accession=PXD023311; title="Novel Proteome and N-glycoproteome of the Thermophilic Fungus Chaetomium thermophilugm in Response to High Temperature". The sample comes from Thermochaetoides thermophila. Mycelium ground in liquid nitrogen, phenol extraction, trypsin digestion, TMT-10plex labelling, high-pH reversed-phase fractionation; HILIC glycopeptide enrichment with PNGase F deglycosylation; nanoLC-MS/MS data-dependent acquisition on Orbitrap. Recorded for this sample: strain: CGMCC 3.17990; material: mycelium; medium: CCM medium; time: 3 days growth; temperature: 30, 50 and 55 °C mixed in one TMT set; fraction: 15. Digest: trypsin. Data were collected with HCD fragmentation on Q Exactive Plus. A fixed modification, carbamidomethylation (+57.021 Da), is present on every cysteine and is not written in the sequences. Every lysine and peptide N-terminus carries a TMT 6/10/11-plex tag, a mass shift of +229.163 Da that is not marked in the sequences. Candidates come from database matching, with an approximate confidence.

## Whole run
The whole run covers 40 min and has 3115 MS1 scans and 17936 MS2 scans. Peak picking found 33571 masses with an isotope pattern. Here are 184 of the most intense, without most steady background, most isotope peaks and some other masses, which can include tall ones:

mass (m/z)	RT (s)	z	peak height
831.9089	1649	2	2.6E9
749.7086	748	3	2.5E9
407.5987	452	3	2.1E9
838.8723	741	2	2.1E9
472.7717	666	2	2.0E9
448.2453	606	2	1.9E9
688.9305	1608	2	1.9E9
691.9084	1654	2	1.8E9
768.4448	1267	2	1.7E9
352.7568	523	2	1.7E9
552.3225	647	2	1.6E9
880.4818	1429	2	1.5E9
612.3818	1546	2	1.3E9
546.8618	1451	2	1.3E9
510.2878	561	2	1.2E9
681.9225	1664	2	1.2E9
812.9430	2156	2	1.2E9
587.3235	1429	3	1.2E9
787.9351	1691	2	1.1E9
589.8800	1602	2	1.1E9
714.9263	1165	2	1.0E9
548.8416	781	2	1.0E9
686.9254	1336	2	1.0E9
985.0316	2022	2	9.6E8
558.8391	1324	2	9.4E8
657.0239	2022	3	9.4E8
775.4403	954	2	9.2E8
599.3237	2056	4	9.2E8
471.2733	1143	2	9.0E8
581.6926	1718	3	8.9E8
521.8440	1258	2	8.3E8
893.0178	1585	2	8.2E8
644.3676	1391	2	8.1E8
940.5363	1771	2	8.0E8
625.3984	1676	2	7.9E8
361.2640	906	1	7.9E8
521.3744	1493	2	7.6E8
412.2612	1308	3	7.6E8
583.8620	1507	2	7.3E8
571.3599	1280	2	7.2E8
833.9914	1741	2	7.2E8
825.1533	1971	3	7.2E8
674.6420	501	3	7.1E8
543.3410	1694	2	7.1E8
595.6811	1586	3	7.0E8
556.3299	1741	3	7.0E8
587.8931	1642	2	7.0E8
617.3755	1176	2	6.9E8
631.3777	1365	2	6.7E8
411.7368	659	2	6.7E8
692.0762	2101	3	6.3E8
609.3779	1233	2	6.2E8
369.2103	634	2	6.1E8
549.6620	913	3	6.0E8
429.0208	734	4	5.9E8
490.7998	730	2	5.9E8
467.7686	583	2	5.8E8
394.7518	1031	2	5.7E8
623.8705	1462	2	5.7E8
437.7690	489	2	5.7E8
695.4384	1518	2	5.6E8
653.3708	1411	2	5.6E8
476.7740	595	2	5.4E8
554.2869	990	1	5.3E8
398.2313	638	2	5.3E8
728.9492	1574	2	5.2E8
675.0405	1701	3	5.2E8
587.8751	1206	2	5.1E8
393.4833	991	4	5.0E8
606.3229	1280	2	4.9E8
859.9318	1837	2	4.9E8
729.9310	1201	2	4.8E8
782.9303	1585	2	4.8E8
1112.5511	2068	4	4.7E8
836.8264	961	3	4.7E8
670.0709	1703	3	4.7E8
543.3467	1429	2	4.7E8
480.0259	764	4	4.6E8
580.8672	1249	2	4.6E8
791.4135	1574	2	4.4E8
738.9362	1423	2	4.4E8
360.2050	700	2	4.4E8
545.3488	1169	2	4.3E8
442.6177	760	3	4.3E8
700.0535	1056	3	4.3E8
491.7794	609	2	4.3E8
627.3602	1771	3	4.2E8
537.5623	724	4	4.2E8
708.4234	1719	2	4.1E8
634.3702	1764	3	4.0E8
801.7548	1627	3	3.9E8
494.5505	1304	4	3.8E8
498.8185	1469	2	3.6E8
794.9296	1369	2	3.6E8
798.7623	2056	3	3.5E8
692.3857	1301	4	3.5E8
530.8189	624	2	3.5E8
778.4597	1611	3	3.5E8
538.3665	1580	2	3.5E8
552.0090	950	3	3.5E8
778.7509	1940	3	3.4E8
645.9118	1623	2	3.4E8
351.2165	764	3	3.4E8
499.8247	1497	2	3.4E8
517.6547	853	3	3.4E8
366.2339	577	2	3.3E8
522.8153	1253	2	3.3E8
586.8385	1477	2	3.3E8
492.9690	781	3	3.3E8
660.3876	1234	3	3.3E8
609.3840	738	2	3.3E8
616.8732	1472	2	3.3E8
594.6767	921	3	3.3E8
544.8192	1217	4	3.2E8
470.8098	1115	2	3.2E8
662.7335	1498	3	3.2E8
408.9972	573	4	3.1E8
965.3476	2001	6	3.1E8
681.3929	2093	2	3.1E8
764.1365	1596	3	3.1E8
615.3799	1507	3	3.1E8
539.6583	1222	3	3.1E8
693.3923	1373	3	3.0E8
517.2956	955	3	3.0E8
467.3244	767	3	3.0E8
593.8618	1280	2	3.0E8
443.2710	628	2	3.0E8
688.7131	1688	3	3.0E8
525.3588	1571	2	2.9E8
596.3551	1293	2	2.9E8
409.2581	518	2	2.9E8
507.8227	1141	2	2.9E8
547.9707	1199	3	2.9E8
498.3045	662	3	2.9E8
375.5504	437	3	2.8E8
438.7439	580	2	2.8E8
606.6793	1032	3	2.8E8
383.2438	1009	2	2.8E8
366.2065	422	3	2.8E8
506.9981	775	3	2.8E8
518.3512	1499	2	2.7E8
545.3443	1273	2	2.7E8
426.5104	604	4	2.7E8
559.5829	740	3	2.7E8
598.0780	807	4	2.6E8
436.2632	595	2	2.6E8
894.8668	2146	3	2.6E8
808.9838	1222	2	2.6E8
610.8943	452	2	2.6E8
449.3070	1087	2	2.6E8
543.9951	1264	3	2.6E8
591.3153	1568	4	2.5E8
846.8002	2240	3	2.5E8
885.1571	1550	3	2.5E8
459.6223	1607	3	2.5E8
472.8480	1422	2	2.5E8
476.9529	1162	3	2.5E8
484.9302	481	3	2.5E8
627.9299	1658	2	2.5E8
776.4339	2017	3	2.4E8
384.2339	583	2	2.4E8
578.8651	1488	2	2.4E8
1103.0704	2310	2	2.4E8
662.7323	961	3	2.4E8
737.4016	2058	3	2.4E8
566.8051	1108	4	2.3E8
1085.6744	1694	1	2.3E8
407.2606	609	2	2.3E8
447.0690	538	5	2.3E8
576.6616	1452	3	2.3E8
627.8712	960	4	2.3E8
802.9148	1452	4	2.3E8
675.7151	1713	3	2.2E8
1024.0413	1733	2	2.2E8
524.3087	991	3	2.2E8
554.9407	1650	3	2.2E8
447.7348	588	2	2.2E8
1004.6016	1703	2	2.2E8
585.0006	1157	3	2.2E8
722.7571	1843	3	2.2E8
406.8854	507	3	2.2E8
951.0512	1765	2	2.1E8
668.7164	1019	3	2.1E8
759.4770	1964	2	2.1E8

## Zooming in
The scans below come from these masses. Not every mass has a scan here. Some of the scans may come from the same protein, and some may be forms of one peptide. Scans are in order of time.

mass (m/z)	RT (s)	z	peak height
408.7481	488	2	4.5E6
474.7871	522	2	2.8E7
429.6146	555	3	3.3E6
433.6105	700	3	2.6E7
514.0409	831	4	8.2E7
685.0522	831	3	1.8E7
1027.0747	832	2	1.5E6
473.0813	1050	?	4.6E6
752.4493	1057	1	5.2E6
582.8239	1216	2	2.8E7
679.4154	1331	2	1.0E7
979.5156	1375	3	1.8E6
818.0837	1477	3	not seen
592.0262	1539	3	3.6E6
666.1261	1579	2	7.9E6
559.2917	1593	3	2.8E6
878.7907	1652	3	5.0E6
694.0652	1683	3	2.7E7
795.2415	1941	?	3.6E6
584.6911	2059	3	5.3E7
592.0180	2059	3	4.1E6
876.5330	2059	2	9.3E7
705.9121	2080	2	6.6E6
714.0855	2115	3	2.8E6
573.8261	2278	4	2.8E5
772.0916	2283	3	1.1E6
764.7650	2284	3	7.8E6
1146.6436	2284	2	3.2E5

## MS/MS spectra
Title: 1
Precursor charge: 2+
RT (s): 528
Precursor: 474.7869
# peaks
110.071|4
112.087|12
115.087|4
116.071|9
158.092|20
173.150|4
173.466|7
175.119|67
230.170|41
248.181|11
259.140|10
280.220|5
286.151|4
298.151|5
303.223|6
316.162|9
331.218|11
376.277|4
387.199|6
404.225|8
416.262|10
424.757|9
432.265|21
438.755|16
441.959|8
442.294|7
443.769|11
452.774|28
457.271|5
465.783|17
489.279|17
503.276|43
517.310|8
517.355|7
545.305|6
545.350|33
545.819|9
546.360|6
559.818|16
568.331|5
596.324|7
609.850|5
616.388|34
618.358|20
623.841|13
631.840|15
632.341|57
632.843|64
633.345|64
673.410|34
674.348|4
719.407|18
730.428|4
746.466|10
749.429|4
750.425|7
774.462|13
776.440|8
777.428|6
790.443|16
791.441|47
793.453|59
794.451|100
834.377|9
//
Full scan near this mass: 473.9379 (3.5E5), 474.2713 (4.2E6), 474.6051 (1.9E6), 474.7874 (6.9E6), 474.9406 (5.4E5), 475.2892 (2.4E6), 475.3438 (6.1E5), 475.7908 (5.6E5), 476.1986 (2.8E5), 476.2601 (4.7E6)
What each peak is: 112.087 [imm. R-NH3], 158.092 [y1-NH3+], 175.119 [y1+], 230.170 [whole tag], 259.140 [y2-NH3+], 303.223 [a1+], 316.162 [y3-NH3+], 331.218 [b1+], 387.199 [y4-NH3+], 404.225 [y4+], 432.265 [b2+], 465.783 [precursor-H2O++], 517.310 [y5+], 517.355 [a3+], 545.350 [b3+], 616.388 [b4+], 618.358 [y6+], 673.410 [b5+], 746.466 [a6+], 774.462 [b6+]
Shortlist:
#1 TTIAGTR - 99%
Probable second peptide in the scan: KCEELQR (3+, m/z 474.27): 416.262 [y3+], 545.305 [y4+], 674.348 [y5+], 834.377 [y6+]

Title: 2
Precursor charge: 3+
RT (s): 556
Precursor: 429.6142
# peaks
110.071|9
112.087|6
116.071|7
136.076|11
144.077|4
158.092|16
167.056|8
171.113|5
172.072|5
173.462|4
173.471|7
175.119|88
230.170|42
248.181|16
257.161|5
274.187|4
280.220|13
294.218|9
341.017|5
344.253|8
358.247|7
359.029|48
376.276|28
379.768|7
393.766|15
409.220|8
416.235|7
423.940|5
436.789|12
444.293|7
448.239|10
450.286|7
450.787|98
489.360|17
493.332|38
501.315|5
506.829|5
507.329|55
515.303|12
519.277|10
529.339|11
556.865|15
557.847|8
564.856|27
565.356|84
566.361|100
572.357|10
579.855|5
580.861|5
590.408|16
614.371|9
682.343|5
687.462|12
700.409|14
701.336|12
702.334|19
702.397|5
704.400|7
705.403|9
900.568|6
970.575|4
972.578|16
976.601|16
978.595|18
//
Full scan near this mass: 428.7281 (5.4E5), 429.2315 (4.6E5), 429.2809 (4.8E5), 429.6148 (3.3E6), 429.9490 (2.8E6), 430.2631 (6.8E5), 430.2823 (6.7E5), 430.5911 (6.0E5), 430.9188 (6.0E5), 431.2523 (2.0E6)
What each peak is: 112.087 [imm. R-NH3], 158.092 [y1-NH3+], 175.119 [y1+], 230.170 [whole tag], 257.161 [y2-NH3+], 274.187 [y2+], 294.218 [b1++], 358.247 [b2++], 393.766 [b3++], 423.940 [precursor-NH3+++], 450.787 [b4++], 501.315 [y4+], 507.329 [b5++], 556.865 [b6++], 572.357 [y5+], 700.409 [y6+], 900.568 [b4+]
Shortlist:
#1 KQANLVR - 99%

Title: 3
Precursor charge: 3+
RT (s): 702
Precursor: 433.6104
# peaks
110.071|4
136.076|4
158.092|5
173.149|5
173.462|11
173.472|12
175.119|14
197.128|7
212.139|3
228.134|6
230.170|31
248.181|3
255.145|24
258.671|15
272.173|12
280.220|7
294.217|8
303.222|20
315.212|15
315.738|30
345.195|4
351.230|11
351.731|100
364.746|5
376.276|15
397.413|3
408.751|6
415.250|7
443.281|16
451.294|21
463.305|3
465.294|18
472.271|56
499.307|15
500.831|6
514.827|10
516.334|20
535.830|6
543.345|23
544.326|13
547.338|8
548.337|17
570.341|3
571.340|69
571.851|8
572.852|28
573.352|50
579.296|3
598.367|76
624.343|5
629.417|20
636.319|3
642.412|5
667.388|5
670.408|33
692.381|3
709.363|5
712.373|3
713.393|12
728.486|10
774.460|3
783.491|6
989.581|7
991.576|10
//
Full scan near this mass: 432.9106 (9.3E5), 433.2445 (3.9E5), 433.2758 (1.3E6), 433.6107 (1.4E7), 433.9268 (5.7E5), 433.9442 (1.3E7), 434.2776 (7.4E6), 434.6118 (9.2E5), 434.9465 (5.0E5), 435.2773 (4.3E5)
What each peak is: -
Shortlist: no reliable match

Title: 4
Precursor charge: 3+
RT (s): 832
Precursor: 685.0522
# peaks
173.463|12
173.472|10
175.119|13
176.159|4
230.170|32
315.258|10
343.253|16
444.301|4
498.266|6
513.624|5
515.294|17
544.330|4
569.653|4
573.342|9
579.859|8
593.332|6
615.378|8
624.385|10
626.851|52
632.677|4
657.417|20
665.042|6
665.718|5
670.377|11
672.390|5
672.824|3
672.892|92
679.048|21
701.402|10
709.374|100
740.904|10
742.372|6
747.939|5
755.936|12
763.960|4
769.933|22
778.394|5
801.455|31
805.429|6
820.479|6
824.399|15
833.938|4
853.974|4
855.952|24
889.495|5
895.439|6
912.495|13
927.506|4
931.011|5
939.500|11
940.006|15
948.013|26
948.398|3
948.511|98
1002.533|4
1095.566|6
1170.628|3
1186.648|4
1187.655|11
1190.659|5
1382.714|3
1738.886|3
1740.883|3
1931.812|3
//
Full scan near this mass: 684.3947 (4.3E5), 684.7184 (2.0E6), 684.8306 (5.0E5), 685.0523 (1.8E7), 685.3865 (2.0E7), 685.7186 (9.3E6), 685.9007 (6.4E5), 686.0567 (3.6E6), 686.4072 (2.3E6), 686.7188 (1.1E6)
What each peak is: 175.119 [y1+], 230.170 [whole tag], 315.258 [a1+], 343.253 [b1+], 444.301 [b2+], 498.266 [y5-NH3+], 515.294 [y5+], 544.330 [DKA internal], 573.342 [b3+], 579.859 [b6++], 615.378 [b7++], 626.851 [y10++], 672.892 [b8++], 679.048 [precursor-H2O+++], 701.402 [b9++], 709.374 [y7+], 740.904 [y12++], 769.933 [b10++], 801.455 [b5+], 805.429 [y13++], 824.399 [y8+], 853.974 [b12++], 855.952 [y14++], 889.495 [b13++], 895.439 [y9+], 931.011 [b14-H2O++]
Shortlist:
#1 ITELDKAN(+0.98)GHPAATR - 99%

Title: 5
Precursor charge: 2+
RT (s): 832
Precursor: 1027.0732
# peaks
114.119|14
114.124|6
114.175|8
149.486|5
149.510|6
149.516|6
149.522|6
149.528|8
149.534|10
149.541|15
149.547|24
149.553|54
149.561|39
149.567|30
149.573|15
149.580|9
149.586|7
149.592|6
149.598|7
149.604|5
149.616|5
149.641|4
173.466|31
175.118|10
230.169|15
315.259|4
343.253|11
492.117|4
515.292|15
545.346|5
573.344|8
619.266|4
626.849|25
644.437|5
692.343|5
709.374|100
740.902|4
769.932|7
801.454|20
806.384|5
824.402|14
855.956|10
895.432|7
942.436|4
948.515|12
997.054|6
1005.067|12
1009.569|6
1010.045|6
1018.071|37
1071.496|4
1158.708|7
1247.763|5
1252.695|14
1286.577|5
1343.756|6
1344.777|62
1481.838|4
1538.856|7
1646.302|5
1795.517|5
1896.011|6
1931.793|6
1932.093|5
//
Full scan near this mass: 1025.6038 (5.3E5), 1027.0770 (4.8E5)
The same neutral mass as scan 4, at another charge and at about the same time. Shared peaks include that scan's y1+, y5+, y7+, y8+, y9+, y10++, y12++ and y14++.
What each peak is: 175.118 [y1+], 230.169 [whole tag], 315.259 [a1+], 343.253 [b1+], 515.292 [y5+], 545.346 [a3+], 573.344 [b3+], 626.849 [y10++], 692.343 [y7-NH3+], 709.374 [y7+], 740.902 [y12++], 769.932 [b10++], 801.454 [b5+], 806.384 [y8-H2O+], 824.402 [y8+], 855.956 [y14++], 895.432 [y9+], 1018.071 [precursor-H2O++], 1158.708 [b6+], 1252.695 [y10+], 1344.777 [b8+], 1538.856 [b10+]
Shortlist:
#1 ITELDKAN(+0.98)GHPAATR - 99%

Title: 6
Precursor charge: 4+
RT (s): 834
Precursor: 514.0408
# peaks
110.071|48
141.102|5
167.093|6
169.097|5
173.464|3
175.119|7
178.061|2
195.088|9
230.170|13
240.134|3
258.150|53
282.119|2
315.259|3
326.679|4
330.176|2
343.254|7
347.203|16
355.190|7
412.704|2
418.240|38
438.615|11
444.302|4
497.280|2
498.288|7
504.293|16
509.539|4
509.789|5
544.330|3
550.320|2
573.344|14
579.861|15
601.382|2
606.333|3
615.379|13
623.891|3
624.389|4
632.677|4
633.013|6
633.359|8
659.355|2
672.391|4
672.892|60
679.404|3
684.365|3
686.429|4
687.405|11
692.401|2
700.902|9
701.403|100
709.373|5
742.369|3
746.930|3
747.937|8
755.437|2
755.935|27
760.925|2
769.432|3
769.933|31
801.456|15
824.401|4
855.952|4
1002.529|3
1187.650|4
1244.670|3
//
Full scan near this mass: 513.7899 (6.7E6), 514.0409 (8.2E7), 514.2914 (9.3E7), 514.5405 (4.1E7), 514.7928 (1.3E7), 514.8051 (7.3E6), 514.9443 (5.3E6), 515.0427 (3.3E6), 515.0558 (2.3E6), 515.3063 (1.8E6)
The same neutral mass as scan 4, at another charge and at about the same time. Recurring here: scan 4's b7++, b8++, b9++, b10++, y1+, y7+, y8+ and y14++.
What each peak is: 110.071 [imm. H], 141.102 [PA-CO internal], 167.093 [GH-CO internal], 169.097 [PA internal], 175.119 [y1+], 195.088 [GH internal], 230.170 [whole tag], 240.134 [PAA internal], 258.150 [y5++], 315.259 [a1+], 326.679 [y6++], 330.176 [y3-NH3+], 343.254 [b1+], 347.203 [y3+], 355.190 [y7++], 412.704 [y8++], 418.240 [y4+], 444.302 [b2+], 497.280 [y5-H2O+], 509.539 [precursor-H2O++++], 509.789 [precursor-NH3++++], 544.330 [DKA internal], 573.344 [b3+], 579.861 [b6++], 615.379 [b7++], 659.355 [DKAN(+0.98) internal], 672.892 [b8++], 684.365 [y11++], 686.429 [b4+], 692.401 [b9-H2O++], 701.403 [b9++], 709.373 [y7+], 760.925 [b10-H2O++], 769.933 [b10++], 801.456 [b5+], 824.401 [y8+], 855.952 [y14++]
Shortlist:
#1 ITELDKAN(+0.98)GHPAATR - 99%

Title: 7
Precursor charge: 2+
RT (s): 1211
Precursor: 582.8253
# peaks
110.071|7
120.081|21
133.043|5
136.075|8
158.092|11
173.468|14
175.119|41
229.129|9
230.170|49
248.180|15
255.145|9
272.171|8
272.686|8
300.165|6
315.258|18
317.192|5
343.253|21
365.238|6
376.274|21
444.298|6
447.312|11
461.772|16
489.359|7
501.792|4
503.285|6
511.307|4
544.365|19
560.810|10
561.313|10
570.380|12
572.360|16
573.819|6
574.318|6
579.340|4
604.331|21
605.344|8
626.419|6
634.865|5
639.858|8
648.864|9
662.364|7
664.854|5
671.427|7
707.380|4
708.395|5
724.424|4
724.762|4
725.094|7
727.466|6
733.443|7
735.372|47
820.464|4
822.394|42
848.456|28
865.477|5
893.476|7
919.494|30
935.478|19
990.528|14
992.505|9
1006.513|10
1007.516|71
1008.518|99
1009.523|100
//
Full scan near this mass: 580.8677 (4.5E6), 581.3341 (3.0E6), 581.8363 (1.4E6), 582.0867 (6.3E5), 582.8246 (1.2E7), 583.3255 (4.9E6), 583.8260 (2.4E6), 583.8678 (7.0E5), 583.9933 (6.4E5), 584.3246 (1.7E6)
What each peak is: 133.043 [imm. C(cam)], 158.092 [y1-NH3+], 175.119 [y1+], 229.129 [y2-NH3+], 230.170 [whole tag], 300.165 [y3-NH3+], 315.258 [a1+], 317.192 [y3+], 343.253 [b1+], 503.285 [b2+], 561.313 [y5+], 573.819 [precursor-H2O++], 574.318 [precursor-H2O++ M+1], 604.331 [b3+], 662.364 [y6+], 707.380 [a4+], 735.372 [b4+], 820.464 [a5+], 822.394 [y7+], 848.456 [b5+], 919.494 [b6+], 990.528 [b7+]
Shortlist:
#1 ICTMIAAR - 99%

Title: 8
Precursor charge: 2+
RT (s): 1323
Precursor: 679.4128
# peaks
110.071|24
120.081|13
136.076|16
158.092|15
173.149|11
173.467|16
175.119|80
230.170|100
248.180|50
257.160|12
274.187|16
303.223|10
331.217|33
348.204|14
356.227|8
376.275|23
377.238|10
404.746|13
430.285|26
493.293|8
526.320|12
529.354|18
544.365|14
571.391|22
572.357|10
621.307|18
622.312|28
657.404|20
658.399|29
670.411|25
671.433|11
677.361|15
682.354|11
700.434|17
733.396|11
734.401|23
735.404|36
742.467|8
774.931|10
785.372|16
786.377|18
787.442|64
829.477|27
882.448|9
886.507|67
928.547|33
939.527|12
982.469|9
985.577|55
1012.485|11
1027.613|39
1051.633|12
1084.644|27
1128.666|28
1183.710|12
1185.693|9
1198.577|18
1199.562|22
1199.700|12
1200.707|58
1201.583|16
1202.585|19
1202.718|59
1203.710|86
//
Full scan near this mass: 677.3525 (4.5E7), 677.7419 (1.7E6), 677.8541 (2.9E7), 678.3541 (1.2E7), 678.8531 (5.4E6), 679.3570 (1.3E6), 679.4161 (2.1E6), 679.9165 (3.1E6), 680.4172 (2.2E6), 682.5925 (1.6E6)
What each peak is: 158.092 [y1-NH3+], 175.119 [y1+], 230.170 [whole tag], 257.160 [y2-NH3+], 274.187 [y2+], 303.223 [a1+], 331.217 [b1+], 356.227 [y3-NH3+], 430.285 [b2+], 529.354 [b3+], 571.391 [y5+], 658.399 [b4+], 670.411 [precursor-H2O++], 700.434 [y6+], 787.442 [b5+], 829.477 [y7+], 886.507 [b6+], 928.547 [y8+], 985.577 [b7+], 1027.613 [y9+], 1084.644 [b8+], 1183.710 [b9+]
Shortlist:
#1 TVVEEVVVVR - 99%

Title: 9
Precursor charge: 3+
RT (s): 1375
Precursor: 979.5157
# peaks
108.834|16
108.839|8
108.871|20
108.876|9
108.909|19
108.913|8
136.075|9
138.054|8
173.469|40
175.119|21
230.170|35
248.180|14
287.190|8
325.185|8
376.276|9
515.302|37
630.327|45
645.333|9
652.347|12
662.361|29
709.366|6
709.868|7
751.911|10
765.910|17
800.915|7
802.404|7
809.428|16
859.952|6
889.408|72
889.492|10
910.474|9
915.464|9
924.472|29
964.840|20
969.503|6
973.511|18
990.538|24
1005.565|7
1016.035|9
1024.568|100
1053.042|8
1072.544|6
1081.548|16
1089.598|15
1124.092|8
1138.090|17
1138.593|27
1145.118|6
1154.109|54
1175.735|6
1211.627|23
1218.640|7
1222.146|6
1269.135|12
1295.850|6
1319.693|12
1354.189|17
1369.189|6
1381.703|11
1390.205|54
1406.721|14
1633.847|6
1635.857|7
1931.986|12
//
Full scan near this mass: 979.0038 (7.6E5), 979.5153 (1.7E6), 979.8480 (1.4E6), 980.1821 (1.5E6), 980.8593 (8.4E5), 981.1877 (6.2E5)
What each peak is: 136.075 [imm. Y], 175.119 [y1+], 230.170 [whole tag], 287.190 [b1+], 325.185 [GGLP internal], 515.302 [b3+], 630.327 [b4+], 645.333 [y6-NH3+], 652.347 [b9++], 662.361 [y6+], 709.366 [b11++], 709.868 [b11++ M+1], 765.910 [b12++], 800.915 [b13-NH3++], 809.428 [b13++], 859.952 [b14++], 889.408 [b7+], 889.492 [y9+], 915.464 [b15-H2O++], 924.472 [b15++], 973.511 [precursor-H2O+++], 990.538 [y10+], 1024.568 [y19++], 1053.042 [b18++], 1072.544 [b19-H2O++], 1081.548 [b19++], 1089.598 [y11+], 1138.090 [b20++], 1138.593 [b20++ M+1], 1154.109 [y22++], 1211.627 [y23++], 1218.640 [y12+], 1222.146 [b22++], 1269.135 [y24++], 1319.693 [y13+], 1381.703 [b25++], 1406.721 [y14+], 1633.847 [y17+]
Shortlist:
#1 GIDDSGDGKGGLSTEVTGGLPAGVYR - 99%

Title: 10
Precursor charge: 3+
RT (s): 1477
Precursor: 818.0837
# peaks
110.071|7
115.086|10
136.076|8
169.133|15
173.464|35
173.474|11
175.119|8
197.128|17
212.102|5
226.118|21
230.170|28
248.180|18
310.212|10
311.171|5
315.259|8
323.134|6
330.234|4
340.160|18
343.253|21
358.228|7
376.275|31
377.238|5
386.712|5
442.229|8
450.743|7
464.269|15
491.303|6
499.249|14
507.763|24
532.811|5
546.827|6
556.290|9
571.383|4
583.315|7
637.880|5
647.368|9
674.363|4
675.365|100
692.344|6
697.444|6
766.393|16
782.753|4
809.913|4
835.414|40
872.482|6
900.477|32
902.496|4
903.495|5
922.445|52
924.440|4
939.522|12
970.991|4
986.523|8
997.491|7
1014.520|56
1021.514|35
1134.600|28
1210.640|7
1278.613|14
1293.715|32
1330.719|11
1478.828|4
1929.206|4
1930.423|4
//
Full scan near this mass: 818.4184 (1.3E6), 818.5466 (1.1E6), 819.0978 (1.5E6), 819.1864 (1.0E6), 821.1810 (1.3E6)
What each peak is: -
Shortlist: unassigned

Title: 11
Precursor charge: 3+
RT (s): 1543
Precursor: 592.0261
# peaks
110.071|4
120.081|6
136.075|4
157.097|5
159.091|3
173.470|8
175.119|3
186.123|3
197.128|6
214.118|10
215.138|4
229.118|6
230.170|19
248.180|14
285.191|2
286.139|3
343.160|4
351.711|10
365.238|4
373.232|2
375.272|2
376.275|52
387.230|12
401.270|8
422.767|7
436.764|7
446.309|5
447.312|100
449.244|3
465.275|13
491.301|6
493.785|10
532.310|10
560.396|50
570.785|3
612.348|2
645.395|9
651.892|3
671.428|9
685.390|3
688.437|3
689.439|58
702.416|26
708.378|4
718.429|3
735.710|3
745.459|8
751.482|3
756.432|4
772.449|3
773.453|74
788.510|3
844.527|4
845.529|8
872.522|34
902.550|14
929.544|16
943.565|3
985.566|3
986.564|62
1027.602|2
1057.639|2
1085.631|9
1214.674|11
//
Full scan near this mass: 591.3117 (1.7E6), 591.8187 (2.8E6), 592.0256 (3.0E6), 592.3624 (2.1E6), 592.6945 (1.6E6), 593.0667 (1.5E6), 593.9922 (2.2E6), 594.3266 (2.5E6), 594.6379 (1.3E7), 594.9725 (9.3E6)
What each peak is: -
Shortlist: no reliable match

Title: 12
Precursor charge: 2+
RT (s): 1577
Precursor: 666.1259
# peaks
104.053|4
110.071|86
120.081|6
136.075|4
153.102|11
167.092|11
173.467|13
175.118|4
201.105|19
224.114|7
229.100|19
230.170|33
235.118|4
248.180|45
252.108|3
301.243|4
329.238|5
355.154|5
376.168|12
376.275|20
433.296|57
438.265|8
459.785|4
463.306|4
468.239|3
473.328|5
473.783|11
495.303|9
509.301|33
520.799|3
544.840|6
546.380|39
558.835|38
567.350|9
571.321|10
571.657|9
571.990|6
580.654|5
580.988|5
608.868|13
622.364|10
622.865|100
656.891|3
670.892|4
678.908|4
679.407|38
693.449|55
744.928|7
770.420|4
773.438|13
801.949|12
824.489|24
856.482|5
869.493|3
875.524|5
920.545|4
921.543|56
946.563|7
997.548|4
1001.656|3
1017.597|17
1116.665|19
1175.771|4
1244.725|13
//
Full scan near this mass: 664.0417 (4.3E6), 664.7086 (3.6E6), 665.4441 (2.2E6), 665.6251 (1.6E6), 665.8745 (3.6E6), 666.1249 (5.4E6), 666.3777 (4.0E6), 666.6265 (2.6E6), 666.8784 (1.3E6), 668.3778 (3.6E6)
What each peak is: -
Shortlist: no confident match

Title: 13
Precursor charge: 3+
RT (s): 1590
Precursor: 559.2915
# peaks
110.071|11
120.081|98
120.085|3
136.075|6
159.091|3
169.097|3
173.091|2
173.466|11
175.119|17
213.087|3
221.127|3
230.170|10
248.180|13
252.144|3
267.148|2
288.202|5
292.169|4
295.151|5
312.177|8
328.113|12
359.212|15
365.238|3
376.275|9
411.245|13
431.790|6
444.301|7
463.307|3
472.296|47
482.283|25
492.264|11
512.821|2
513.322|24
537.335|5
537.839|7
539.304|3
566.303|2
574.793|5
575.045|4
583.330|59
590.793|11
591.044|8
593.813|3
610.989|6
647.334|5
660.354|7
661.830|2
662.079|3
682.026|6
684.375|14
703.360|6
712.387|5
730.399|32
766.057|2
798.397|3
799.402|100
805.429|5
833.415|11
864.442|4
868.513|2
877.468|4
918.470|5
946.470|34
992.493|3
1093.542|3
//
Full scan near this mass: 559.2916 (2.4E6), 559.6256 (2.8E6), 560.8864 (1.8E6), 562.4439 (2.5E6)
What each peak is: 110.071 [imm. H], 120.081 [imm. F], 173.091 [TA internal], 175.119 [y1+], 213.087 [PD internal], 230.170 [whole tag], 292.169 [y5++], 295.151 [y2-NH3+], 312.177 [y2+], 328.113 [PDD internal], 359.212 [b1+], 411.245 [y3+], 444.301 [a2+], 472.296 [b2+], 482.283 [y4+], 566.303 [y5-NH3+], 583.330 [y5+], 684.375 [b4+], 712.387 [y6-H2O+], 730.399 [y6+], 799.402 [b5+], 877.468 [y7+], 918.470 [a6+], 946.470 [b6+], 992.493 [y8+], 1093.542 [b7+]
Shortlist:
#1 EIPDDFFTAVHR - 99%

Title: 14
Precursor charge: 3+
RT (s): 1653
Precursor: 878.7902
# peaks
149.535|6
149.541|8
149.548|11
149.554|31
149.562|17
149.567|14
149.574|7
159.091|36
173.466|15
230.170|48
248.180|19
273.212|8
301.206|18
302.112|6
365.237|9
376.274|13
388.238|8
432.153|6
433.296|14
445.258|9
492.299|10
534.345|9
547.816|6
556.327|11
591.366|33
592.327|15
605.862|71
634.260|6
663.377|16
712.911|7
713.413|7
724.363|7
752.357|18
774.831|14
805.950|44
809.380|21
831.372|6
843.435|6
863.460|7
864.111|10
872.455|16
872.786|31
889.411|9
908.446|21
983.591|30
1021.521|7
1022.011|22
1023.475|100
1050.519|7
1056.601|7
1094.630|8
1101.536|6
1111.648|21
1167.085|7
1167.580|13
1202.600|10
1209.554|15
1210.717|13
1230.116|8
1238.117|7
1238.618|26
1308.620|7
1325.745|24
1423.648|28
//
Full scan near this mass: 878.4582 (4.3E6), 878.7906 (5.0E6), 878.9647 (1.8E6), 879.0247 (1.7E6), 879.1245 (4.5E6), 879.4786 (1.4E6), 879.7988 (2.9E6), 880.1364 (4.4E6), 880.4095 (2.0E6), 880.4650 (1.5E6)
What each peak is: -
Shortlist: not identified

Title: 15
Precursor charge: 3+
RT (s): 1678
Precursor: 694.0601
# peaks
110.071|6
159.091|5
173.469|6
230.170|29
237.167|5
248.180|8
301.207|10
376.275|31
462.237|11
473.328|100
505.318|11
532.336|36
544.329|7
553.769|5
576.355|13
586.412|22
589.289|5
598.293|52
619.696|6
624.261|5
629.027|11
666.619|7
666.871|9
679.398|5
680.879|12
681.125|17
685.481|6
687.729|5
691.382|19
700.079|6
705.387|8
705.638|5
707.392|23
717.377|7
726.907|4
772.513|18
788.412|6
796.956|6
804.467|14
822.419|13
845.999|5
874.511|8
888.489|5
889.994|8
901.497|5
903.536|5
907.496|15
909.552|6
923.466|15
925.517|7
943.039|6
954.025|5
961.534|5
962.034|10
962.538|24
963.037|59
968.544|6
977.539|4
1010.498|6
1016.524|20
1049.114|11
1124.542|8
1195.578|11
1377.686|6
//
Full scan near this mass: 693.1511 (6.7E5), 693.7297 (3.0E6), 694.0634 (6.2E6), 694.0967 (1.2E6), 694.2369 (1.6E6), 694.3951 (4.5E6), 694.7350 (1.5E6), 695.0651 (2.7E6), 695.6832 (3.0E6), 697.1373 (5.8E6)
What each peak is: 230.170 [whole tag], 237.167 [y2++], 376.275 [y1+], 473.328 [y2+], 544.329 [b4+], 586.412 [y3+], 679.398 [a5+], 685.481 [y4+], 707.392 [b5+], 772.513 [y5+], 822.419 [b6+], 888.489 [y15-H2O++], 923.466 [b7+], 1010.498 [b8+], 1124.542 [b9+], 1195.578 [b10+], 1377.686 [b12-H2O+]
Shortlist:
#1 GLSGYN(+0.98)TSNALSVLPK - 99%

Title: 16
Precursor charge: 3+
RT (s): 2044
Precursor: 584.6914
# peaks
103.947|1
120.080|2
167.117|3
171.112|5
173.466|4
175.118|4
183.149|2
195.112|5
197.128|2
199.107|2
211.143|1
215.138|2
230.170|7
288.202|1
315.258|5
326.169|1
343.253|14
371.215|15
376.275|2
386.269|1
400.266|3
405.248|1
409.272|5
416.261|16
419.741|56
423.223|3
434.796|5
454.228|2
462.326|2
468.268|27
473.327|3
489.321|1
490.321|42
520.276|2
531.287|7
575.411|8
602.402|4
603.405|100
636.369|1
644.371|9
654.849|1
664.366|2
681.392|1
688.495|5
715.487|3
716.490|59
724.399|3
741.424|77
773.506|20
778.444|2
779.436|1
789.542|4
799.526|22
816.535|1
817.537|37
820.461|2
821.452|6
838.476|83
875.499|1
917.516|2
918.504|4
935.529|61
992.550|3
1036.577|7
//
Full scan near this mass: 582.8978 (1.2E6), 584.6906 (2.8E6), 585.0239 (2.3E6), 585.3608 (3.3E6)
What each peak is: 120.080 [imm. F], 167.117 [PP-CO internal], 171.112 [TP-CO internal], 175.118 [y1+], 183.149 [PL-CO internal], 195.112 [PP internal], 197.128 [IT-H2O internal], 199.107 [TP internal], 211.143 [PL internal], 215.138 [IT internal], 230.170 [whole tag], 288.202 [y2+], 315.258 [a1+], 326.169 [PLD internal], 343.253 [b1+], 371.215 [y6++], 405.248 [PPPL internal], 416.261 [y3+], 419.741 [y7++], 423.223 [PPLD internal], 454.228 [PLDQ internal], 462.326 [a2+], 468.268 [y8++], 490.321 [b2+], 520.276 [PPPLD internal], 531.287 [y4+], 575.411 [a3+], 603.405 [b3+], 644.371 [y5+], 664.366 [PPLDQI internal], 688.495 [a4+], 716.490 [b4+], 724.399 [y6-NH3+], 741.424 [y6+], 789.542 [a5+], 799.526 [b5-H2O+], 817.537 [b5+], 820.461 [y7-H2O+], 821.452 [y7-NH3+], 838.476 [y7+], 917.516 [y8-H2O+], 918.504 [y8-NH3+], 935.529 [y8+], 1036.577 [y9+]
Shortlist:
#1 IFLITPPPLDQIR - 99%

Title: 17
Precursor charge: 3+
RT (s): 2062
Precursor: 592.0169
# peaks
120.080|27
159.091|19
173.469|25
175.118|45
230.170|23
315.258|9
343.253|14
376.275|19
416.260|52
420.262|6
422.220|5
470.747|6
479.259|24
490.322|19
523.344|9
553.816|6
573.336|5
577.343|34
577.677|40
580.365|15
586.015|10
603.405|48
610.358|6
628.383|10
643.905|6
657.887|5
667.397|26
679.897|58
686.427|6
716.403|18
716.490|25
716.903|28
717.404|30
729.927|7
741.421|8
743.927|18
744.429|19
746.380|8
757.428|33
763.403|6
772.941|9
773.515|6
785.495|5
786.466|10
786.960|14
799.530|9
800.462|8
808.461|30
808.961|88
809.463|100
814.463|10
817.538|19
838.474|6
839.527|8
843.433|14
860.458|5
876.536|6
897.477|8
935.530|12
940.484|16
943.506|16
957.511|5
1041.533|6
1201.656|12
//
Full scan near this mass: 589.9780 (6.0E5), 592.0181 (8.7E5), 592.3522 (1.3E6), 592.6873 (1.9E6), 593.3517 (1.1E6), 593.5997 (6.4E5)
Against scan 16, the neutral mass is about 21.98 Da heavier. Recurring here: that scan's b1+, b2+, b3+, b4+, b5+, y1+ and y3+. Moved by the same mass, divided by the ion's charge: that scan's y6+ to 763.403, y7+ to 860.458, y8+ to 957.511, y8++ to 479.259.
What each peak is: 120.080 [imm. F], 175.118 [y1+], 230.170 [whole tag], 315.258 [a1+], 343.253 [b1+], 416.260 [y3+], 422.220 [y7-NH3++], 470.747 [y8-NH3++], 479.259 [y8++], 490.322 [b2+], 586.015 [precursor-H2O+++], 603.405 [b3+], 716.403 [y12++], 716.490 [b4+], 716.903 [y12++ M+1], 717.404 [y12++ M+2], 746.380 [y6-NH3+], 763.403 [y6+], 799.530 [b5-H2O+], 817.538 [b5+], 843.433 [y7-NH3+], 860.458 [y7+], 940.484 [y8-NH3+], 957.511 [y8+], 1041.533 [y9-NH3+]
Shortlist:
#1 IFLITPPPLDQIR and a sodium ion in place of a proton (+21.982 Da), position not fixed by the fragments - 90%

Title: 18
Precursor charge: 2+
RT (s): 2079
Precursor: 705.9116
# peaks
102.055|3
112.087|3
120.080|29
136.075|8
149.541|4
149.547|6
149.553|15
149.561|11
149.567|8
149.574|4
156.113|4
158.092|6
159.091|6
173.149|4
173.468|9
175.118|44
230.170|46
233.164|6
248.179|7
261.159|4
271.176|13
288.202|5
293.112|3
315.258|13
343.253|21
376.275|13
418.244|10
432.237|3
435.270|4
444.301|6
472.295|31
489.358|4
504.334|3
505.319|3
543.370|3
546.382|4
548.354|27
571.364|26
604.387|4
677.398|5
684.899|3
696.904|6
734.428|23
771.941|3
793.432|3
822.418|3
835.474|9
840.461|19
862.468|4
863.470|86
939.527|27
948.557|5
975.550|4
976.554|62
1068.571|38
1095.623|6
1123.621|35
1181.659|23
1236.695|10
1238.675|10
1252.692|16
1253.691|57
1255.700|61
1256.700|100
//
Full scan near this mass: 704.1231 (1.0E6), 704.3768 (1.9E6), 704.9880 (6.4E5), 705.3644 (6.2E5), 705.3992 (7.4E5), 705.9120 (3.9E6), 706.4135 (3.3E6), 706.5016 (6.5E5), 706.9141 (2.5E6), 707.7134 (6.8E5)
What each peak is: 102.055 [imm. E], 112.087 [imm. R-NH3], 120.080 [imm. F], 136.075 [imm. Y], 158.092 [y1-NH3+], 175.118 [y1+], 230.170 [whole tag], 233.164 [LF-CO internal], 261.159 [LF internal], 271.176 [y2-NH3+], 288.202 [y2+], 293.112 [YE internal], 315.258 [a1+], 343.253 [b1+], 418.244 [y3-NH3+], 435.270 [y3+], 444.301 [a2+], 472.295 [b2+], 543.370 [a3+], 548.354 [y4+], 571.364 [b3+], 677.398 [y5+], 696.904 [precursor-H2O++], 734.428 [b4+], 835.474 [a5+], 840.461 [y6+], 863.470 [b5+], 939.527 [y7+], 948.557 [a6+], 976.554 [b6+], 1068.571 [y8+], 1095.623 [a7+], 1123.621 [b7+], 1236.695 [b8+]
Shortlist:
#1 LEVYELFLR - 99%

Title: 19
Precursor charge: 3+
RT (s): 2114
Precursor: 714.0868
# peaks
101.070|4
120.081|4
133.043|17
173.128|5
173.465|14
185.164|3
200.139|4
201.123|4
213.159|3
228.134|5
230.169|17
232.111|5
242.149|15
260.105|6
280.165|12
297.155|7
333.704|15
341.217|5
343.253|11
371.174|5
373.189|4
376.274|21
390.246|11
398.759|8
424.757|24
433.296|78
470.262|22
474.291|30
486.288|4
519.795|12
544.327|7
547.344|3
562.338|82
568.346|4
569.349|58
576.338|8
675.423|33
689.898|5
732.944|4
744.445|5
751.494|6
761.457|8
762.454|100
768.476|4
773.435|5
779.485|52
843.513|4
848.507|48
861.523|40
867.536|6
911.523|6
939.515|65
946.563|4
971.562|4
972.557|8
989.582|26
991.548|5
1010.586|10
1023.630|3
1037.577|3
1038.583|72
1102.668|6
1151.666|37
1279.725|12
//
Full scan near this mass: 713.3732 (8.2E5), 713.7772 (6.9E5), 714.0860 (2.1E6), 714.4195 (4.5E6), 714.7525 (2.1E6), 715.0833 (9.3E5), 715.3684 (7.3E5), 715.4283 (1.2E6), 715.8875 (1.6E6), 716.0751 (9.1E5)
What each peak is: 101.070 [imm. Q], 133.043 [imm. C(cam)], 173.128 [SL-CO internal], 185.164 [VI-CO internal], 200.139 [QV-CO internal], 201.123 [SL internal], 213.159 [VI internal], 228.134 [QV internal], 230.169 [whole tag], 232.111 [CV-CO internal], 242.149 [IQ internal], 260.105 [CV internal], 341.217 [VIQ internal], 343.253 [b1+], 371.174 [PLC internal], 373.189 [LCV internal], 376.274 [y1+], 433.296 [y2+], 486.288 [y7-H2O++], 544.327 [y3-H2O+], 562.338 [y3+], 569.349 [b3+], 675.423 [y4+], 744.445 [y5-H2O+], 751.494 [a5+], 762.454 [y5+], 779.485 [b5+], 843.513 [y6-H2O+], 861.523 [y6+], 911.523 [a6+], 939.515 [b6+], 971.562 [y7-H2O+], 972.557 [y7-NH3+], 989.582 [y7+], 1010.586 [a7+], 1038.583 [b7+], 1102.668 [y8+], 1151.666 [b8+], 1279.725 [b9+]
Shortlist:
#1 LPEPLCVIQVSLEGK - 99%

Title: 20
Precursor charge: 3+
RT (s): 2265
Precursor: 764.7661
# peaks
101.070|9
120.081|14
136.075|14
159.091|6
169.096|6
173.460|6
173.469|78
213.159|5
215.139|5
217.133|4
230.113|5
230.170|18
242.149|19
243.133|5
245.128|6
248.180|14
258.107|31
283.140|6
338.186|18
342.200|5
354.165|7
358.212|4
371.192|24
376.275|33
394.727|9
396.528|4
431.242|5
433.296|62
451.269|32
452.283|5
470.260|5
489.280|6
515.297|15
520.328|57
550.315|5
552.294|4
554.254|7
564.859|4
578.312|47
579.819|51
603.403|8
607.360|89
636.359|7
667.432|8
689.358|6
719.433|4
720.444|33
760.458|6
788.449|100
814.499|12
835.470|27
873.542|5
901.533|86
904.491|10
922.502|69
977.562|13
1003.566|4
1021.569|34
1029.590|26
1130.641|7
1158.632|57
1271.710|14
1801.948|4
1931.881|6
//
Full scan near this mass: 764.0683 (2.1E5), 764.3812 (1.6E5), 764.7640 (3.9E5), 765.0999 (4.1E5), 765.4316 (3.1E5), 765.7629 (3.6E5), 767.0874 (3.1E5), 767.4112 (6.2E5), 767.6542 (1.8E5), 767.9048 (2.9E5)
What each peak is: 101.070 [imm. Q], 120.081 [imm. F], 213.159 [IV internal], 215.139 [EI-CO internal], 217.133 [FP-CO internal], 230.113 [QE-CO internal], 230.170 [whole tag], 242.149 [LQ internal], 243.133 [EI internal], 245.128 [FP internal], 258.107 [QE internal], 342.200 [EIV internal], 358.212 [FPL internal], 371.192 [LQE internal], 376.275 [y1+], 431.242 [b2+], 433.296 [y2+], 452.283 [PLLQ internal], 470.260 [QEIV internal], 520.328 [y3+], 550.315 [a3+], 578.312 [b3+], 607.360 [y4+], 720.444 [y5+], 760.458 [a5+], 788.449 [b5+], 835.470 [y6+], 873.542 [a6+], 901.533 [b6+], 904.491 [y7-H2O+], 922.502 [y7+], 1003.566 [y8-H2O+], 1021.569 [y8+], 1029.590 [b7+], 1130.641 [a8+], 1158.632 [b8+], 1271.710 [b9+]
Shortlist:
#1 SNFPLLQEIVSDLSSGK - 99%

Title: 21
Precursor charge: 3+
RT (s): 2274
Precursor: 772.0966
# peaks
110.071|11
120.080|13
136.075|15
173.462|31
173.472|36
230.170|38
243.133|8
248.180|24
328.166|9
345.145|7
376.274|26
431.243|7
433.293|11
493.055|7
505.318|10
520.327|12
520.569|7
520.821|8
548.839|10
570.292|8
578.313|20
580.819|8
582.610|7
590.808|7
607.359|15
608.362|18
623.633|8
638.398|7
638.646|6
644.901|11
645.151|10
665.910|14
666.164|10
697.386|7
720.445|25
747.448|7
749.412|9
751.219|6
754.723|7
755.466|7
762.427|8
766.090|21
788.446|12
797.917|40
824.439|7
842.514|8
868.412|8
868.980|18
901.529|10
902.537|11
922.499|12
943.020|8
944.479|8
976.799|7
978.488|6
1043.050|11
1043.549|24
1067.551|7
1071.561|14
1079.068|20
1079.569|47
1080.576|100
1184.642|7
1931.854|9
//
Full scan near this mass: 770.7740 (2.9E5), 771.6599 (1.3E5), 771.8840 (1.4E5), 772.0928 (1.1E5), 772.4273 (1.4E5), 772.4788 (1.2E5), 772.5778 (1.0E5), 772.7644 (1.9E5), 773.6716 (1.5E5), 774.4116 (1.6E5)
Against scan 20, this peptide measures about 21.99 Da heavier. Recurring here: scan 20's b5+, b6+, y1+, y2+, y3+, y4+, y5+ and y7+.
What each peak is: 120.080 [imm. F], 230.170 [whole tag], 376.274 [y1+], 431.243 [b2+], 433.293 [y2+], 520.327 [y3+], 578.313 [b3+], 607.359 [y4+], 720.445 [y5+], 766.090 [precursor-H2O+++], 788.446 [b5+], 868.980 [y14++], 901.529 [b6+], 902.537 [b6+ M+1], 922.499 [y7+]
Shortlist:
#1 SNFPLLQEIVSDLSSGK with a sodium ion in place of a proton (+21.982 Da) (unlocalised) - 90%

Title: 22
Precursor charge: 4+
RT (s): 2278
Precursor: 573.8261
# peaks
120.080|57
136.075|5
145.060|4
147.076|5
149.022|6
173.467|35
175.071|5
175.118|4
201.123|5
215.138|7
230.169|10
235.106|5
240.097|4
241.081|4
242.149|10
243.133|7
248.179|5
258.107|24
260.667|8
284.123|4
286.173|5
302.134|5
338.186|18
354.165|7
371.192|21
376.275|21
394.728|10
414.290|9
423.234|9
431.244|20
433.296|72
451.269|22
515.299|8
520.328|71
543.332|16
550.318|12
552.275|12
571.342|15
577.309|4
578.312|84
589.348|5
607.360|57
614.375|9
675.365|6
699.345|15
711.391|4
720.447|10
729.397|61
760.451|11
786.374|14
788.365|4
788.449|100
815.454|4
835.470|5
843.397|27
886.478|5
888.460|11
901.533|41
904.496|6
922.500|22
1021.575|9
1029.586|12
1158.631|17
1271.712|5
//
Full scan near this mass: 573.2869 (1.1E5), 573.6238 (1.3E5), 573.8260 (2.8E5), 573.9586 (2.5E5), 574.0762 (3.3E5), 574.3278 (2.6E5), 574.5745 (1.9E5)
The same neutral mass as scan 20, in a different charge state and at about the same time. Shared peaks include that scan's y1+, y2+, y3+, y4+, y5+, y6+, y7+ and y8+.
What each peak is: 120.080 [imm. F], 145.060 [SG internal], 147.076 [SS-CO internal], 175.071 [SS internal], 201.123 [LS internal], 215.138 [EI-CO internal], 230.169 [whole tag], 240.097 [QE-H2O internal], 242.149 [LQ internal], 243.133 [EI internal], 258.107 [QE internal], 260.667 [y3++], 284.123 [VSD-H2O internal], 302.134 [VSD internal], 371.192 [LQE internal], 376.275 [y1+], 431.244 [b2+], 433.296 [y2+], 520.328 [y3+], 550.318 [a3+], 578.312 [b3+], 589.348 [y4-H2O+], 607.360 [y4+], 675.365 [b4+], 720.447 [y5+], 760.451 [a5+], 788.449 [b5+], 835.470 [y6+], 901.533 [b6+], 904.496 [y7-H2O+], 922.500 [y7+], 1021.575 [y8+], 1029.586 [b7+], 1158.631 [b8+], 1271.712 [b9+]
Shortlist:
#1 SNFPLLQEIVSDLSSGK - 99%

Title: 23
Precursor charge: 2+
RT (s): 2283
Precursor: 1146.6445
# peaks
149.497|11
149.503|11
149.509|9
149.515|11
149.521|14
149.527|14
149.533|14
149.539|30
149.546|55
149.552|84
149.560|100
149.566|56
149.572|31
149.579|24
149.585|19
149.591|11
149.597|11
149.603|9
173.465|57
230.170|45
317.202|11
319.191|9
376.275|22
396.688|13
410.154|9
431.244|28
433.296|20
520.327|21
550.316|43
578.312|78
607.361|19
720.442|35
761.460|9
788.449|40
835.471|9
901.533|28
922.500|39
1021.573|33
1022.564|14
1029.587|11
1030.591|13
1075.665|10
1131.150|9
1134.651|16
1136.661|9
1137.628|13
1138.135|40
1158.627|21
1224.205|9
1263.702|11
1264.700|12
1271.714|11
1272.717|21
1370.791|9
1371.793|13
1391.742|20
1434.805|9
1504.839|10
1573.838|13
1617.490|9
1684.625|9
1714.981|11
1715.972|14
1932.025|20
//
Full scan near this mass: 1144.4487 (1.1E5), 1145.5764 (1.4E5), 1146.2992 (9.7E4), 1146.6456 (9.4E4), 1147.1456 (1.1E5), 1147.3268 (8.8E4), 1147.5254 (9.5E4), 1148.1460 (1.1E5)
The same neutral mass as scan 22, at another charge and at about the same time. Recurring here: scan 22's y1+, y2+, y3+, y4+, y5+, y6+, y7+ and y8+.
What each peak is: 230.170 [whole tag], 317.202 [b1+], 376.275 [y1+], 431.244 [b2+], 433.296 [y2+], 520.327 [y3+], 550.316 [a3+], 578.312 [b3+], 607.361 [y4+], 720.442 [y5+], 788.449 [b5+], 835.471 [y6+], 901.533 [b6+], 922.500 [y7+], 1021.573 [y8+], 1029.587 [b7+], 1030.591 [b7+ M+1], 1134.651 [y9+], 1137.628 [precursor-H2O++], 1138.135 [precursor-NH3++], 1158.627 [b8+], 1263.702 [y10+], 1264.700 [y10+ M+1], 1271.714 [b9+], 1370.791 [b10+], 1371.793 [b10+ M+1], 1391.742 [y11+], 1504.839 [y12+], 1714.981 [y14+], 1715.972 [y14+ M+1]
Shortlist:
#1 SNFPLLQEIVSDLSSGK - 99%

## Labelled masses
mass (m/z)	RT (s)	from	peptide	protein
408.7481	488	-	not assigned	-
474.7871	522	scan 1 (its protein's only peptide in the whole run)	TTIAGTR	TIF6 (rests on one peptide)
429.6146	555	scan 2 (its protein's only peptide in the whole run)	KQANLVR	Glutamate--cysteine ligase (G0SDN3) (rests on one peptide)
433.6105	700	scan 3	not assigned	-
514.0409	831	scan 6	ITELDKAN(+0.98)GHPAATR	SGNH hydrolase-type esterase domain-containing protein (G0S548)
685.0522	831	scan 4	ITELDKAN(+0.98)GHPAATR	SGNH hydrolase-type esterase domain-containing protein (G0S548)
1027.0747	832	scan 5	ITELDKAN(+0.98)GHPAATR	SGNH hydrolase-type esterase domain-containing protein (G0S548)
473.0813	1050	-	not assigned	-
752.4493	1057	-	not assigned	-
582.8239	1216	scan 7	ICTMIAAR	Uncharacterized protein (G0SFS4)
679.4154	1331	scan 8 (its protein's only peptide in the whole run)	TVVEEVVVVR	MICOS complex subunit MIC12 (G0SDJ0) (rests on one peptide)
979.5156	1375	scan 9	GIDDSGDGKGGLSTEVTGGLPAGVYR	Uncharacterized protein (G0SFS4)
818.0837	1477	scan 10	not assigned	-
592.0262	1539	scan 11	not assigned	-
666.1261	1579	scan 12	not assigned	-
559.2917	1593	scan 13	EIPDDFFTAVHR	MMS19 nucleotide excision repair protein (G0S092)
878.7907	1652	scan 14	not assigned	-
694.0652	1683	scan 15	GLSGYN(+0.98)TSNALSVLPK	SGNH hydrolase-type esterase domain-containing protein (G0S548)
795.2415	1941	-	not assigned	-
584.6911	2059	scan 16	IFLITPPPLDQIR	SGNH hydrolase-type esterase domain-containing protein (G0S548)
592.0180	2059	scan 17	IFLITPPPLDQIR, carrying a sodium ion in place of a proton (+21.982 Da) at an undetermined site	SGNH hydrolase-type esterase domain-containing protein (G0S548)
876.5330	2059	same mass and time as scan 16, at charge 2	IFLITPPPLDQIR	SGNH hydrolase-type esterase domain-containing protein (G0S548)
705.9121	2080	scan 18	LEVYELFLR	MMS19 nucleotide excision repair protein (G0S092)
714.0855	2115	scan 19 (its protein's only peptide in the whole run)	LPEPLCVIQVSLEGK	NAT10 (rests on one peptide)
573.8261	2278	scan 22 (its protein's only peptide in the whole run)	SNFPLLQEIVSDLSSGK	Long-chain fatty-acid-CoA ligase-like protein (G0S1U5) (rests on one peptide)
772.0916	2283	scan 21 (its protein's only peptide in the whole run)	SNFPLLQEIVSDLSSGK plus a sodium ion in place of a proton (+21.982 Da), site not determined	Long-chain fatty-acid-CoA ligase-like protein (G0S1U5) (rests on one peptide)
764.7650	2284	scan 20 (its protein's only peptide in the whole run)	SNFPLLQEIVSDLSSGK	Long-chain fatty-acid-CoA ligase-like protein (G0S1U5) (rests on one peptide)
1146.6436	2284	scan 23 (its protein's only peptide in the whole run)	SNFPLLQEIVSDLSSGK	Long-chain fatty-acid-CoA ligase-like protein (G0S1U5) (rests on one peptide)

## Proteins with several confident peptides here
- Scans 4, 5, 6, 15, 16 and 17: 3 peptides of SGNH hydrolase-type esterase domain-containing protein (CTHT_0024070, G0S548, Chaetomium thermophilum). These scans cover residues 46-61 and 121-148 of its 272 residues.
- Scans 7 and 9: 2 peptides of Uncharacterized protein (CTHT_0071940, G0SFS4, Chaetomium thermophilum). These scans cover residues 85-118 of its 143 residues.
- Scans 13 and 18: 2 peptides of MMS19 nucleotide excision repair protein (CTHT_0009200, G0S092, Chaetomium thermophilum). These scans cover residues 209-217 and 748-759 of its 1228 residues.